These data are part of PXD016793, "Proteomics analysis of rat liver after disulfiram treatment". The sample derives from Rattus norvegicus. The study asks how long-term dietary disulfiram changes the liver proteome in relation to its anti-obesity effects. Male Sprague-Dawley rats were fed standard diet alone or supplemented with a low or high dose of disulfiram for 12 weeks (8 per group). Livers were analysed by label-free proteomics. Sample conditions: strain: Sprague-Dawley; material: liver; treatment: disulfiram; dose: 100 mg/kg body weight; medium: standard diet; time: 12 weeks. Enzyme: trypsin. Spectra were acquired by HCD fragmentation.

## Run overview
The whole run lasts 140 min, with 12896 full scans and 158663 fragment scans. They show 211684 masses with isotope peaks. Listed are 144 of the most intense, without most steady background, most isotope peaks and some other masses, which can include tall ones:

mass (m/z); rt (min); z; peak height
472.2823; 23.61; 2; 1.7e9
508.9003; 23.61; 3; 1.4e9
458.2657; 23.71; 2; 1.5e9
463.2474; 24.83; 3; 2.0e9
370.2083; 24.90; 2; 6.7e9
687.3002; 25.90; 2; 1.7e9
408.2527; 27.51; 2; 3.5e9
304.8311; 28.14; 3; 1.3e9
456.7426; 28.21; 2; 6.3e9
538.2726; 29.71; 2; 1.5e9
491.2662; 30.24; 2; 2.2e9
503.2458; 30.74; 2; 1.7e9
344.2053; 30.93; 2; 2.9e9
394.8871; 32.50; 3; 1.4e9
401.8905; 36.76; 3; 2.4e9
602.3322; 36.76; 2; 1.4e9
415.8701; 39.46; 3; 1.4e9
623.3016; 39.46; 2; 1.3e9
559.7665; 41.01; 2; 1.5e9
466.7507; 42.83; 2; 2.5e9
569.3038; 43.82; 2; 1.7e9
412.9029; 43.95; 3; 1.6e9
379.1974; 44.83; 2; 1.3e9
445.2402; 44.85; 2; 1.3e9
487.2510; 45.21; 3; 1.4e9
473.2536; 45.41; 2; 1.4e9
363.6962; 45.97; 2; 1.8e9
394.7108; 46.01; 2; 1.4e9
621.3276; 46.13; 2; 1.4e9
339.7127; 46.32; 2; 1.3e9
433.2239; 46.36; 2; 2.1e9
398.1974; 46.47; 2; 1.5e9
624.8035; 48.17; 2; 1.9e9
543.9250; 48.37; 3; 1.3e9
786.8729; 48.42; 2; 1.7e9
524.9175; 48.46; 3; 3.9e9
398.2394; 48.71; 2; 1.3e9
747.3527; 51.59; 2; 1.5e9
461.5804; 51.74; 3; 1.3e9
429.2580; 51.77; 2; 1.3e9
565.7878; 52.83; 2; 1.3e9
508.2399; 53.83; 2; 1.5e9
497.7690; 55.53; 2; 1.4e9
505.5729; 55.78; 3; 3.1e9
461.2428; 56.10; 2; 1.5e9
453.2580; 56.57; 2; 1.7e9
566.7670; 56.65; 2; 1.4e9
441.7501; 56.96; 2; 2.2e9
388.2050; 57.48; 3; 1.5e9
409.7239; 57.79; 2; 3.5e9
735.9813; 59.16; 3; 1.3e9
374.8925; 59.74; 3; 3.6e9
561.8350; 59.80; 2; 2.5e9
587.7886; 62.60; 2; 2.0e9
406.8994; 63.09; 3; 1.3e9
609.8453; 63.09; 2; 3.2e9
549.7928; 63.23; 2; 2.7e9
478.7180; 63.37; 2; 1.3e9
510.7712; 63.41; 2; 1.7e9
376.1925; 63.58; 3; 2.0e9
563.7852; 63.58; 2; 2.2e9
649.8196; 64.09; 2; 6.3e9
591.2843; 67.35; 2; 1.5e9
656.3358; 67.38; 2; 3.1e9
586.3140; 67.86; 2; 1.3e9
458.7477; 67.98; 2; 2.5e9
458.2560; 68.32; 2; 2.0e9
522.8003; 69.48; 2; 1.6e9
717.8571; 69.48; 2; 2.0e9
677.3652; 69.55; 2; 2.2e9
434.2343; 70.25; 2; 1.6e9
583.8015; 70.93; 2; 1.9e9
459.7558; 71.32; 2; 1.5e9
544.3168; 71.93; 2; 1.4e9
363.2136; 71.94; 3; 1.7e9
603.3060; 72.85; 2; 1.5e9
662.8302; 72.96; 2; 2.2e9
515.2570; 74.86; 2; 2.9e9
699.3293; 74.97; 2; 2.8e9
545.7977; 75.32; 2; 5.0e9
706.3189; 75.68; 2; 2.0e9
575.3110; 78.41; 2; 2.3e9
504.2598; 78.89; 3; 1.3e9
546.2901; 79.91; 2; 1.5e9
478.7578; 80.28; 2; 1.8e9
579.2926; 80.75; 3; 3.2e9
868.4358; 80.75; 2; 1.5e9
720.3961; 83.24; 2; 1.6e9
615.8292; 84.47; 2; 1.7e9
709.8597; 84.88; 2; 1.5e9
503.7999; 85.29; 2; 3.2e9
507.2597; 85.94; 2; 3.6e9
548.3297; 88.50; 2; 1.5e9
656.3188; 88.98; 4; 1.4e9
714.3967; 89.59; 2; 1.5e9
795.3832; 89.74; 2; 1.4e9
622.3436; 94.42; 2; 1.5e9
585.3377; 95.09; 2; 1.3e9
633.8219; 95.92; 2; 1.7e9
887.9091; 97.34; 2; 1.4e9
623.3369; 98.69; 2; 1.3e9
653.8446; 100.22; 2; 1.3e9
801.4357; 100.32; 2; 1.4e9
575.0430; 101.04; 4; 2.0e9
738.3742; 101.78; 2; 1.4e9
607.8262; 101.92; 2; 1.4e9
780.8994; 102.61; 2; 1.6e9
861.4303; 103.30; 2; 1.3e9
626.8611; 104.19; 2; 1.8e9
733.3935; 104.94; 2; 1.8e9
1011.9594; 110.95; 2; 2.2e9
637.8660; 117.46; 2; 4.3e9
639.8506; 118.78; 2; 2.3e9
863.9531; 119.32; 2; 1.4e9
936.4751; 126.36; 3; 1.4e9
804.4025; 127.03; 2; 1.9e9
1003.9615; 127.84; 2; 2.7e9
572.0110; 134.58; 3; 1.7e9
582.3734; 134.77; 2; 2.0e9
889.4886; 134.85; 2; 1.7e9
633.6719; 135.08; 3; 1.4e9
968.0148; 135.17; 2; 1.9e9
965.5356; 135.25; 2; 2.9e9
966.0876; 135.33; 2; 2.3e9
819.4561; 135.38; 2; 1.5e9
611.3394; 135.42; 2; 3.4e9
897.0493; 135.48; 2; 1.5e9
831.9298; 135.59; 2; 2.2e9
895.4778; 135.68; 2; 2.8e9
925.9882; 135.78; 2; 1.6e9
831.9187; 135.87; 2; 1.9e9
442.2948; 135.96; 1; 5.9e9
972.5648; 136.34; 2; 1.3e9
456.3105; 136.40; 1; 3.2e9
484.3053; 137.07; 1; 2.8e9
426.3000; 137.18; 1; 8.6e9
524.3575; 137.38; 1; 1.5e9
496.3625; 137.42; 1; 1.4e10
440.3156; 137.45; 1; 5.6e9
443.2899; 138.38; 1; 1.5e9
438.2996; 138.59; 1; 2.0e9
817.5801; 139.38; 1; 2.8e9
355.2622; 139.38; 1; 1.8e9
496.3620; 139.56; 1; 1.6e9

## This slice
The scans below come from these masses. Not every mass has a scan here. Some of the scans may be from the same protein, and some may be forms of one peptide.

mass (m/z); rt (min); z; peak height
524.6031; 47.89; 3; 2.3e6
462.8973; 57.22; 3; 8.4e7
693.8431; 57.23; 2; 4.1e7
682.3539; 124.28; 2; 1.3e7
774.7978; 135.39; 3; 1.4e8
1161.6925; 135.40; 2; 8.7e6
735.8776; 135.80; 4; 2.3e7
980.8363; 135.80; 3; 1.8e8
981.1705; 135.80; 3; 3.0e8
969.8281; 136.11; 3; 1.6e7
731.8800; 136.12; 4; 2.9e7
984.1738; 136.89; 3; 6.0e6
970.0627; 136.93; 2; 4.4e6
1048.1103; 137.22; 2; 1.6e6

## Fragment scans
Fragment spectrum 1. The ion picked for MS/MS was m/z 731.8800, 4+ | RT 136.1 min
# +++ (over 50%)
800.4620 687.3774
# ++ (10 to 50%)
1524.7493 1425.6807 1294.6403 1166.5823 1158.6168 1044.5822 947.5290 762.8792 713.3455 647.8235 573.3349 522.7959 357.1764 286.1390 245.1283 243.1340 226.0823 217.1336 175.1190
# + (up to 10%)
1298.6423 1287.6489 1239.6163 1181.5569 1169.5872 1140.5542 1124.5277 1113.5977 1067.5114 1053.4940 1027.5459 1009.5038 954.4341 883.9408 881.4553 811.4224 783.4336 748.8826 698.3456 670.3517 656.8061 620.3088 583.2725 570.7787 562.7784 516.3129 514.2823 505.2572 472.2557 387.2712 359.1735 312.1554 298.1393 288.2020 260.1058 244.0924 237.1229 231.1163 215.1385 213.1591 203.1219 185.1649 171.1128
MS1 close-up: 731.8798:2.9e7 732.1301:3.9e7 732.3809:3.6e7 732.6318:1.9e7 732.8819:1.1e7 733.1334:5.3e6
Identified fragments: 800.4620 is y7+, 687.3774 is y6+, 1044.5822 is y9+, 573.3349 is y5+, 947.5290 is y8+, 217.1336 is internal PF-CO, 647.8235 is b12++, 286.1390 is b3+, 713.3455 is b13++, 243.1340 is internal IE, 522.7959 is y9++, 1294.6403 is b12+, 1166.5823 is b11+, 226.0823 is internal EN-H2O, 762.8792 is b14++, 1524.7493 is b14+, 175.1190 is y1+, 357.1764 is internal IEN, 245.1283 is internal PF, 1158.6168 is y10+, 1425.6807 is b13+, 387.2712 is y3+, 171.1128 is b2+, 244.0924 is internal EN, 670.3517 is y6-NH3+, 359.1735 is internal VQM, 783.4336 is y7-NH3+, 298.1393 is internal PAE, 954.4341 is b9+, 288.2020 is y2+, 213.1591 is internal LV, 1027.5459 is y9-NH3+, 1067.5114 is b10+, 215.1385 is internal IE-CO, 185.1649 is internal LV-CO, 583.2725 is b6+, 516.3129 is y4+, 472.2557 is internal LVQM, 883.9408 is b16++, 514.2823 is y9-NH3++, 231.1163 is internal MV, 260.1058 is internal QM, 203.1219 is internal MV-CO
Best candidate: LGDPAEYAHLVQMVIENPFLNGEVIR
Est. probability: 0.99
Protein: 3-hydroxyacyl-CoA dehydrogenase type-2 (Hsd17b10, O70351)

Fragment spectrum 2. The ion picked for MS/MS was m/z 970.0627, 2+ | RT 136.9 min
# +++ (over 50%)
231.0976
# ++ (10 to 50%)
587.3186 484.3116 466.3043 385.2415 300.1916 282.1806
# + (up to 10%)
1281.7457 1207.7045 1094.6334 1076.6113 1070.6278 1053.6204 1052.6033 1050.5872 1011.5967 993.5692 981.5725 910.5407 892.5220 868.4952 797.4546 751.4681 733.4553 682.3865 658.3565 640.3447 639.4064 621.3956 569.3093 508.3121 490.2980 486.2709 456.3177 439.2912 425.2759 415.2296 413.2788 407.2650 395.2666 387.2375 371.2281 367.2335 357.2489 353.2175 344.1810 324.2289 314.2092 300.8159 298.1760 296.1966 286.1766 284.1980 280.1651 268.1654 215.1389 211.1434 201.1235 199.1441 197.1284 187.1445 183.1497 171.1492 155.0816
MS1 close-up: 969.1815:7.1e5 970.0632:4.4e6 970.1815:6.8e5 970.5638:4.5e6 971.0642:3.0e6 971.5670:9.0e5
Identified fragments: 231.0976 is y2+, 385.2415 is internal VTIA, 300.1916 is b3+, 484.3116 is b5+, 587.3186 is internal PGLFAT, 466.3043 is b5-H2O+, 282.1806 is b3-H2O+, 199.1441 is b2+, 286.1766 is internal TIA, 395.2666 is b4-H2O+, 211.1434 is internal PL, 413.2788 is b4+, 215.1389 is internal TI, 187.1445 is internal TI-CO, 171.1492 is a2+, 324.2289 is internal PLL, 344.1810 is y3+, 268.1654 is internal PGL, 486.2709 is internal PGLFA, 456.3177 is a5+, 183.1497 is internal PL-CO, 751.4681 is b8+, 1052.6033 is b11-H2O+, 639.4064 is internal PLLTTL, 425.2759 is internal TPLL, 1070.6278 is b11+, 197.1284 is internal TI-H2O, 314.2092 is internal VTI, 733.4553 is b8-H2O+, 296.1966 is internal VTI-H2O, 155.0816 is internal PG, 201.1235 is internal VT
Best candidate: VVTIAPGLFATPLLTTLPD
Est. probability: 0.90
Protein: 3-hydroxyacyl-CoA dehydrogenase type-2 (Hsd17b10, O70351)

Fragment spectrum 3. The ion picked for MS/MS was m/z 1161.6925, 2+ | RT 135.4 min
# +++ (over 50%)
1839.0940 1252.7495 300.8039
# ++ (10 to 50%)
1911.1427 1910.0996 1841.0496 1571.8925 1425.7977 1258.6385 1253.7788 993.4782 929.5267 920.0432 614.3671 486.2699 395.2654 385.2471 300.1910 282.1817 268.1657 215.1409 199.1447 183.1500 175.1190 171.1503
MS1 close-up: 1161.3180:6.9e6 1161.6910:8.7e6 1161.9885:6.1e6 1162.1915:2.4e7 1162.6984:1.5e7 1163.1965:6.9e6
Against scan 2, this peptide measures about 383.26 Da heavier. The peaks in common include scan 2's b2+ and b3+. Moved by the same mass: scan 2's y2+ to 614.3671 (y5+ here).
Identified fragments: 1839.0940 is y17+, 1252.7495 is y11+, 300.1910 is b3+, 395.2654 is b4-H2O+, 282.1817 is b3-H2O+, 268.1657 is internal PGL, 1571.8925 is y14+, 385.2471 is internal VTIA, 486.2699 is internal PGLFA, 1910.0996 is y18+, 199.1447 is b2+, 614.3671 is y5+, 215.1409 is internal TI, 920.0432 is y17++, 171.1503 is a2+, 175.1190 is y1+, 929.5267 is y8+
Best candidate: VVTIAPGLFATPLLTTLPDKVR
Est. probability: 0.90
Protein: 3-hydroxyacyl-CoA dehydrogenase type-2 (Hsd17b10, O70351)

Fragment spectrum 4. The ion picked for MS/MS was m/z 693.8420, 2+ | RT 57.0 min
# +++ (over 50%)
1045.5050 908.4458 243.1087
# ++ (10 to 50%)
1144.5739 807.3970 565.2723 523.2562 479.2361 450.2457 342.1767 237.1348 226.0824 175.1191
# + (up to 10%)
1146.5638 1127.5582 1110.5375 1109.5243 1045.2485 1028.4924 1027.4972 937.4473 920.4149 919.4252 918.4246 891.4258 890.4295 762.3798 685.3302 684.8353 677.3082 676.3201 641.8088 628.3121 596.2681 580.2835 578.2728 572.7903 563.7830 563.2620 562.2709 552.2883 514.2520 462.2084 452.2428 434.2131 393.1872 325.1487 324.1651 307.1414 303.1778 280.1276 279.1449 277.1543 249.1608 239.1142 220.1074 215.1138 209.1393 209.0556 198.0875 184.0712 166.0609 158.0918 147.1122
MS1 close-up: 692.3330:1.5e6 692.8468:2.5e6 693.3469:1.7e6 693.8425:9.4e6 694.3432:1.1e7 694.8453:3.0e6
Identified fragments: 243.1087 is b2+, 1045.5050 is y8+, 908.4458 is y7+, 450.2457 is y3+, 342.1767 is b3+, 807.3970 is y6+, 226.0824 is b2-NH3+, 1144.5739 is y9+, 175.1191 is y1+, 479.2361 is b4+, 237.1348 is internal VH, 523.2562 is y8++, 565.2723 is y4+, 685.3302 is precursor-NH3++, 1028.4924 is y8-H2O+ 13C, 514.2520 is y8-H2O++, 239.1142 is internal HT, 1027.4972 is y8-H2O+, 580.2835 is b5+, 325.1487 is b3-NH3+, 684.8353 is precursor-H2O++, 562.2709 is b5-H2O+, 462.2084 is b4-NH3+, 209.1393 is internal VH-CO, 891.4258 is y7-NH3+, 890.4295 is y7-H2O+, 563.7830 is y9-H2O++, 215.1138 is a2+, 572.7903 is y9++, 324.1651 is b3-H2O+, 920.4149 is b8-NH3+, 158.0918 is y1-NH3+, 919.4252 is b8-H2O+, 563.2620 is b5-NH3+, 303.1778 is y2+, 628.3121 is y10-NH3++, 552.2883 is a5+
Best candidate: NQVHTLEDFQR
Est. probability: 0.99
Protein: 3-hydroxyacyl-CoA dehydrogenase type-2 (Hsd17b10, O70351)

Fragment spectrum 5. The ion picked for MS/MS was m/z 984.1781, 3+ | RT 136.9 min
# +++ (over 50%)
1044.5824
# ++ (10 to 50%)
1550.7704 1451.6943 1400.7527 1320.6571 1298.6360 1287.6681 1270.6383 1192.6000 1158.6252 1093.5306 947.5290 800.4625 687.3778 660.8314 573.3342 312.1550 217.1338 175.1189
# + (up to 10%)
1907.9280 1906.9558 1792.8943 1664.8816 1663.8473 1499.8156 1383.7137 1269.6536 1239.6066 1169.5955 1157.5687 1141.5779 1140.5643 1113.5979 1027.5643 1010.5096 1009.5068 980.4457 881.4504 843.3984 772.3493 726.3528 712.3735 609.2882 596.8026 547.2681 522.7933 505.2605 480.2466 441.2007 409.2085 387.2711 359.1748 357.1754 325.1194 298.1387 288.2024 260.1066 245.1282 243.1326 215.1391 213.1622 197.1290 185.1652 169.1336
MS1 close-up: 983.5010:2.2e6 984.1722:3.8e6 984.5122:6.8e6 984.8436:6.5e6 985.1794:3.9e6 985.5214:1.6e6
Relative to scan 1, this peptide measures about 26.02 Da heavier. Recurring here: that scan's y3+, y5+, y6+, y7+, y8+, y9+, y9++ and y10+. Shifted by that mass: scan 1's b2+ to 197.1290, b3+ to 312.1550, b6+ to 609.2882, b9+ to 980.4457, b10+ to 1093.5306.
Identified fragments: 1044.5824 is y9+, 1320.6571 is b12+, 1158.6252 is y10+, 660.8314 is b12++, 1192.6000 is b11+, 1287.6681 is y11+, 1451.6943 is b13+, 800.4625 is y7+, 1550.7704 is b14+, 687.3778 is y6+, 1400.7527 is y12+, 947.5290 is y8+, 312.1550 is b3+, 1093.5306 is b10+, 573.3342 is y5+, 175.1189 is y1+, 217.1338 is internal PF-CO, 1270.6383 is y11-NH3+, 980.4457 is b9+, 522.7933 is y9++, 609.2882 is b6+, 245.1282 is internal PF, 359.1748 is internal VQM, 726.3528 is b13++, 596.8026 is b11++, 243.1326 is internal IE, 1792.8943 is b16+, 1663.8473 is b15+, 1027.5643 is y9-NH3+, 357.1754 is internal IEN, 480.2466 is b5+, 387.2711 is y3+, 197.1290 is b2+, 288.2024 is y2+, 409.2085 is b4+, 1383.7137 is y12-NH3+, 1499.8156 is y13+, 1269.6536 is y11-H2O+, 298.1387 is internal PAE, 547.2681 is b10++, 260.1066 is internal QM, 772.3493 is b7+, 169.1336 is a2+, 215.1391 is internal IE-CO
Best candidate: [Delta:H(2)C(2)]-LGDPAEYAHLVQMVIENPFLNGEVIR
Est. probability: 0.70
Other contenders: something else (0.30)
Protein: 3-hydroxyacyl-CoA dehydrogenase type-2 (Hsd17b10, O70351), if the peptide is right

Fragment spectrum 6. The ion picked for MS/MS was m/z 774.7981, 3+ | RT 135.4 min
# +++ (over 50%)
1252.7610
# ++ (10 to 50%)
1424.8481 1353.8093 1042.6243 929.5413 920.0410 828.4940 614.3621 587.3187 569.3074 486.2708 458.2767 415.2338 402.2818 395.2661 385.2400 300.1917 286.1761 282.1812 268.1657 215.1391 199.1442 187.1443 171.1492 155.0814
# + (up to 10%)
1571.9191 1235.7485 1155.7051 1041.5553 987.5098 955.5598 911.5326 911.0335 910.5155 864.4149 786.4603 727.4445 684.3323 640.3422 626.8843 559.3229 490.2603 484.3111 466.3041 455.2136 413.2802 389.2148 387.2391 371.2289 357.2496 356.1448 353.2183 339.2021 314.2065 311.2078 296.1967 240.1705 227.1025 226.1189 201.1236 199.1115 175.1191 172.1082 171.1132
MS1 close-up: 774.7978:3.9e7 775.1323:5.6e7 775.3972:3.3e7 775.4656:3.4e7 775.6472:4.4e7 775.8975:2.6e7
Same neutral mass as scan 3, at another charge and at about the same time. The peaks in common include scan 3's b2+, b3+, y1+, y5+, y8+, y11+, y14+ and y17++.
Identified fragments: 1252.7610 is y11+, 282.1812 is b3-H2O+, 199.1442 is b2+, 300.1917 is b3+, 171.1492 is a2+, 614.3621 is y5+, 268.1657 is internal PGL, 929.5413 is y8+, 1353.8093 is y12+, 187.1443 is internal TI-CO, 1424.8481 is y13+, 920.0410 is y17++, 155.0814 is internal PG, 215.1391 is internal TI, 286.1761 is internal TIA, 395.2661 is b4-H2O+, 486.2708 is internal PGLFA, 402.2818 is y3+, 587.3187 is internal PGLFAT, 1042.6243 is y9+, 415.2338 is internal PGLF, 828.4940 is y7+, 1571.9191 is y14+, 911.5326 is y8-H2O+, 296.1967 is internal VTI-H2O, 955.5598 is y18++, 201.1236 is internal VT, 626.8843 is y11++, 171.1132 is internal GL, 727.4445 is y6+, 911.0335 is y17-H2O++, 339.2021 is internal IAPG, 1155.7051 is y10+, 466.3041 is b5-H2O+, 413.2802 is b4+, 314.2065 is internal VTI, 484.3111 is b5+, 226.1189 is internal APG, 175.1191 is y1+, 786.4603 is y14++
Best candidate: VVTIAPGLFATPLLTTLPDKVR
Est. probability: 0.99
Protein: 3-hydroxyacyl-CoA dehydrogenase type-2 (Hsd17b10, O70351)
Likely interfering peptide: NPSTNLGPTLEPEEVVEHLMHGILTNQK (4+), giving 389.2148 is y3+, 490.2603 is y4+, 684.3323 is b7+, 910.5155 is y8+, 1041.5553 is y9+

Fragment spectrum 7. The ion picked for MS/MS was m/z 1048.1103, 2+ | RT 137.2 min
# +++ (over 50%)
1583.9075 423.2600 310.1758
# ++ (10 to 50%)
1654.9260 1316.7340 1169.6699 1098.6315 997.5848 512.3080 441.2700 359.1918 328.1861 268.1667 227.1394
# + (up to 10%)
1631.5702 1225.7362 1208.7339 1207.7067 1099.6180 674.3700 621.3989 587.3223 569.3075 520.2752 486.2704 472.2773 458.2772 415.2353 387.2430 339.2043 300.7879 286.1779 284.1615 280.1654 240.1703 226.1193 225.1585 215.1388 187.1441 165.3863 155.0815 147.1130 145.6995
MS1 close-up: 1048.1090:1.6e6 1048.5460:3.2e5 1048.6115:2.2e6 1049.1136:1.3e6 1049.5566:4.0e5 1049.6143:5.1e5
Identified fragments: 310.1758 is b3-H2O+, 423.2600 is b4-H2O+, 1583.9075 is y15+, 328.1861 is b3+, 441.2700 is b4+, 359.1918 is y3+, 997.5848 is b10+, 1316.7340 is y12+, 512.3080 is b5+, 268.1667 is internal PGL, 1654.9260 is y16+, 227.1394 is b2+, 1169.6699 is y11+, 1098.6315 is b11+, 587.3223 is internal PGLFAT, 286.1779 is internal TIA, 147.1130 is y1+, 415.2353 is internal PGLF, 486.2704 is internal PGLFA, 155.0815 is internal PG, 187.1441 is internal TI-CO, 215.1388 is internal TI, 339.2043 is internal IAPG, 472.2773 is y4+, 674.3700 is y6+, 226.1193 is internal APG
Best candidate: [Formyl]-VVTIAPGLFATPLLTTLPDK
Est. probability: 0.90
Protein: 3-hydroxyacyl-CoA dehydrogenase type-2 (Hsd17b10, O70351)

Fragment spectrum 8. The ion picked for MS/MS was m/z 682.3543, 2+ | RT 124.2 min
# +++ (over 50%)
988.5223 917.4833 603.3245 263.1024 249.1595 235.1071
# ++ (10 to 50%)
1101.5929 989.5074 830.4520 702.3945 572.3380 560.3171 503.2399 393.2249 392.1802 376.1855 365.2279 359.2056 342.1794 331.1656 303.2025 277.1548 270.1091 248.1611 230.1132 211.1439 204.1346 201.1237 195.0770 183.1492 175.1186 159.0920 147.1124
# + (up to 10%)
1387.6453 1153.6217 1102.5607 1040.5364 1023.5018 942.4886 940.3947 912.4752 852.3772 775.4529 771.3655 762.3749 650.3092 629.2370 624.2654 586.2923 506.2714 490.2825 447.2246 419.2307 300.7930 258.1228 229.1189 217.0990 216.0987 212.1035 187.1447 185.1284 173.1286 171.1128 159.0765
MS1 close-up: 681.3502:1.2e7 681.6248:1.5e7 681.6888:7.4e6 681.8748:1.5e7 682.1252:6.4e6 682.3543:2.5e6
Identified fragments: 603.3245 is y5+, 263.1024 is b2+, 235.1071 is a2+, 917.4833 is y8+, 988.5223 is y9+, 702.3945 is y6+, 830.4520 is y7+, 175.1186 is y1+, 376.1855 is b3+, 359.2056 is y3+, 1101.5929 is y10+, 342.1794 is y3-NH3+, 1102.5607 is b10+, 185.1284 is internal LA, 159.0765 is internal AS, 586.2923 is y5-NH3+, 216.0987 is internal SQ, 419.2307 is a4+, 447.2246 is b4+, 506.2714 is y4+
Best candidate: N[Deamidated]FLASQVPFPSR
Est. probability: 0.95
Protein: 3-hydroxyacyl-CoA dehydrogenase type-2 (Hsd17b10, O70351)

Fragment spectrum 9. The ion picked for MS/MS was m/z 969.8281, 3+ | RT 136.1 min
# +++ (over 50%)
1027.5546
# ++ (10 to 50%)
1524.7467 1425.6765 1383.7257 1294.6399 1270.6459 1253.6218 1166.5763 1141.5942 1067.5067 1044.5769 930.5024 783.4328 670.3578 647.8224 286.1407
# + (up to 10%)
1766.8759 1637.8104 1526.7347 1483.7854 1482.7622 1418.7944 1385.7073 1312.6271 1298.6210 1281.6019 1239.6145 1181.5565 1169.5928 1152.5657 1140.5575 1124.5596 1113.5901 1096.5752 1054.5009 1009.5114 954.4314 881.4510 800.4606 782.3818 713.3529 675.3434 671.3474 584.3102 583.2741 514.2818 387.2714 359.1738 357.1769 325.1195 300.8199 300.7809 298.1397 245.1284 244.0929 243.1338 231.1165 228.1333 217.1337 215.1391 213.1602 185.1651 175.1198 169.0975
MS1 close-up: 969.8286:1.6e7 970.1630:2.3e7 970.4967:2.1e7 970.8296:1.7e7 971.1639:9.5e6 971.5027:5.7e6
Identified fragments: -
Best candidate: unidentified

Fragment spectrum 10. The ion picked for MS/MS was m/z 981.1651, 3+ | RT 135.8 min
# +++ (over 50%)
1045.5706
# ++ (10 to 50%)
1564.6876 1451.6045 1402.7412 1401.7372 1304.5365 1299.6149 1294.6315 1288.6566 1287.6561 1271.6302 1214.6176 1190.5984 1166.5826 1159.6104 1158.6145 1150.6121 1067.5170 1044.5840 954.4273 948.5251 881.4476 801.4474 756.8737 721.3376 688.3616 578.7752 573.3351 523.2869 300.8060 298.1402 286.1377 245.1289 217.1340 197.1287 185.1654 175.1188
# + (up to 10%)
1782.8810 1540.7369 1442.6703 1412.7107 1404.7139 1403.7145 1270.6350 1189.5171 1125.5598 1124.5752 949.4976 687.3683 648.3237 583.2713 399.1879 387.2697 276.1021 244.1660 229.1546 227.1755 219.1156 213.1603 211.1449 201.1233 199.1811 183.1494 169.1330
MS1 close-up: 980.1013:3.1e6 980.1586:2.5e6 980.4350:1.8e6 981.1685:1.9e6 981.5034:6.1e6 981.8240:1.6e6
Relative to scan 1, the neutral mass is about 16.98 Da heavier. The peaks in common include that scan's b6+, b9+, b10+, b11+, b12+, y1+, y3+ and y5+.
Identified fragments: 1045.5706 is y9+, 688.3616 is y6+, 573.3351 is y5+, 1288.6566 is y11+, 801.4474 is y7+, 1159.6104 is y10+, 721.3376 is b13++, 1166.5826 is b11+, 948.5251 is y8+, 175.1188 is y1+, 1402.7412 is y12+ 13C, 1401.7372 is y12+, 1271.6302 is y11-NH3+, 286.1377 is b3+, 954.4273 is b9+, 217.1340 is internal PF-CO, 245.1289 is internal PF, 1294.6315 is b12+, 298.1402 is internal PAE, 1067.5170 is b10+, 185.1654 is internal LV-CO, 523.2869 is y9++, 1270.6350 is y11-H2O+, 1540.7369 is b14+, 583.2713 is b6+, 276.1021 is internal QM[Oxidation], 387.2697 is y3+, 213.1603 is internal LV, 1782.8810 is b16+
Best candidate: LGDPAEYAHLVQM[Oxidation]VIENPFLN[Deamidated]GEVIR
Est. probability: 0.99
Protein: 3-hydroxyacyl-CoA dehydrogenase type-2 (Hsd17b10, O70351)

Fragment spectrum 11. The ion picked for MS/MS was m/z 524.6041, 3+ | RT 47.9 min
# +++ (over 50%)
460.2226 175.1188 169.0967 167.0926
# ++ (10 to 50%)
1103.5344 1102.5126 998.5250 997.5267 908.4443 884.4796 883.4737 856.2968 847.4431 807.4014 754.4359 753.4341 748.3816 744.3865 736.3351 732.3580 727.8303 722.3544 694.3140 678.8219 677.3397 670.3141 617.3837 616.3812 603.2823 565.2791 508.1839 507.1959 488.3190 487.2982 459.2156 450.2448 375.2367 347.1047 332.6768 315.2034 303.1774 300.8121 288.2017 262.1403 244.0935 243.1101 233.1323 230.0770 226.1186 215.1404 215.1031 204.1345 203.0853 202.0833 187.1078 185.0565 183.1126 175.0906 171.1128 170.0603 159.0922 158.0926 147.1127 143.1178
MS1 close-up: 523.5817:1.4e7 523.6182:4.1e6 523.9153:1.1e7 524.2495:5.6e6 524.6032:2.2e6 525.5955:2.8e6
Against scan 4, this peptide measures about 185.12 Da heavier. Recurring here: that scan's y1+, y2+, y3+, y4+, y6+ and y7+.
Identified fragments: 175.1188 is y1+, 908.4443 is y7+, 450.2448 is y3+, 807.4014 is y6+, 694.3140 is y5+, 158.0926 is y1-NH3+, 722.3544 is y11++, 748.3816 is b6-NH3+, 565.2791 is y4+, 303.1774 is y2+, 226.1186 is b2-NH3+, 1102.5126 is y8+, 332.6768 is b5++
Best candidate: KNQVH[Carbamidomethyl]TLEDFQR
Est. probability: 0.90
Protein: 3-hydroxyacyl-CoA dehydrogenase type-2 (Hsd17b10, O70351)

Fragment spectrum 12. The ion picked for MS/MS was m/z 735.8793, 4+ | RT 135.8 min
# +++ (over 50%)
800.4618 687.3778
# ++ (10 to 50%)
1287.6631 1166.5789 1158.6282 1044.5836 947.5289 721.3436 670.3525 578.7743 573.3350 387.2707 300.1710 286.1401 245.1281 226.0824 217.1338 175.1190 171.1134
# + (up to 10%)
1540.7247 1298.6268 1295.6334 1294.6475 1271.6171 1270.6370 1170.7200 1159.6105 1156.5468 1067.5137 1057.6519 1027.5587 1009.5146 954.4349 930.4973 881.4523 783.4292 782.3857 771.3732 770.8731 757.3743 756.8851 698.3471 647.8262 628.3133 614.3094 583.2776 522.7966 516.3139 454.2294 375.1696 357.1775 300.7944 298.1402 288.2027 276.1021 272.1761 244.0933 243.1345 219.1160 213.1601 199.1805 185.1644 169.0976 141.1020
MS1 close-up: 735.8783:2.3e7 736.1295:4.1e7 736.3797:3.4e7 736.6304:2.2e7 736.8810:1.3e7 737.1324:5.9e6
Against scan 10, the neutral mass is about 0.99 Da lighter. The peaks in common include that scan's b9+, b10+, b11+, b12+, b13++, y1+, y3+ and y5+. Shifted by that mass, divided by the ion's charge: scan 10's y6+ to 687.3778, y7+ to 800.4618, y8+ to 947.5289, y9+ to 1044.5836, y9++ to 522.7966.
Identified fragments: 800.4618 is y7+, 687.3778 is y6+, 1044.5836 is y9+, 573.3350 is y5+, 217.1338 is internal PF-CO, 721.3436 is b13++, 286.1401 is b3+, 947.5289 is y8+, 1166.5789 is b11+, 175.1190 is y1+, 226.0824 is internal EN-H2O, 245.1281 is internal PF, 1287.6631 is y11+, 670.3525 is y6-NH3+, 1158.6282 is y10+, 171.1134 is b2+, 387.2707 is y3+, 771.3732 is b14++ 13C, 357.1775 is internal IEN, 770.8731 is b14++, 522.7966 is y9++, 243.1345 is internal IE, 647.8262 is b12++, 783.4292 is y7-NH3+, 1294.6475 is b12+, 244.0933 is internal EN, 298.1402 is internal PAE, 583.2776 is b6+, 141.1020 is internal PA-CO, 288.2027 is y2+, 375.1696 is internal VQM[Oxidation], 1270.6370 is y11-NH3+, 1027.5587 is y9-NH3+, 930.4973 is y8-NH3+, 169.0976 is internal PA, 1067.5137 is b10+, 454.2294 is b5+, 516.3139 is y4+, 185.1644 is internal LV-CO, 954.4349 is b9+, 276.1021 is internal QM[Oxidation], 213.1601 is internal LV
Best candidate: LGDPAEYAHLVQM[Oxidation]VIENPFLNGEVIR
Est. probability: 0.99
Protein: 3-hydroxyacyl-CoA dehydrogenase type-2 (Hsd17b10, O70351)

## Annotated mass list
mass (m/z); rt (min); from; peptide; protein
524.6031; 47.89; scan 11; KNQVH[Carbamidomethyl]TLEDFQR; Hsd17b10
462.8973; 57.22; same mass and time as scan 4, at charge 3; NQVHTLEDFQR; Hsd17b10
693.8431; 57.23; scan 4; NQVHTLEDFQR; Hsd17b10
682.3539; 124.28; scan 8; N[Deamidated]FLASQVPFPSR; Hsd17b10
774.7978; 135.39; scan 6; VVTIAPGLFATPLLTTLPDKVR; Hsd17b10
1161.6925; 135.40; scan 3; VVTIAPGLFATPLLTTLPDKVR; Hsd17b10
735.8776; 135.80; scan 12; LGDPAEYAHLVQM[Oxidation]VIENPFLNGEVIR; Hsd17b10
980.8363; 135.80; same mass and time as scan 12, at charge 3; LGDPAEYAHLVQM[Oxidation]VIENPFLNGEVIR; Hsd17b10
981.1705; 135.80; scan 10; LGDPAEYAHLVQM[Oxidation]VIENPFLN[Deamidated]GEVIR; Hsd17b10
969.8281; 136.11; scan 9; unknown; -
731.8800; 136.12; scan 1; LGDPAEYAHLVQMVIENPFLNGEVIR; Hsd17b10
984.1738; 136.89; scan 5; [Delta:H(2)C(2)]-LGDPAEYAHLVQMVIENPFLNGEVIR (uncertain); Hsd17b10, if the peptide is right
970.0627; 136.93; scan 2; VVTIAPGLFATPLLTTLPD; Hsd17b10
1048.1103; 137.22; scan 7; [Formyl]-VVTIAPGLFATPLLTTLPDK; Hsd17b10

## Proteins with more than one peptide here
- Scans 1, 2, 3, 4, 6, 7, 8, 10, 11 and 12: 7 peptides of 3-hydroxyacyl-CoA dehydrogenase type-2 (Hsd17b10, O70351). These scans cover residues 105-116 and 193-252 of its 261 residues. Scan 5 may belong here too.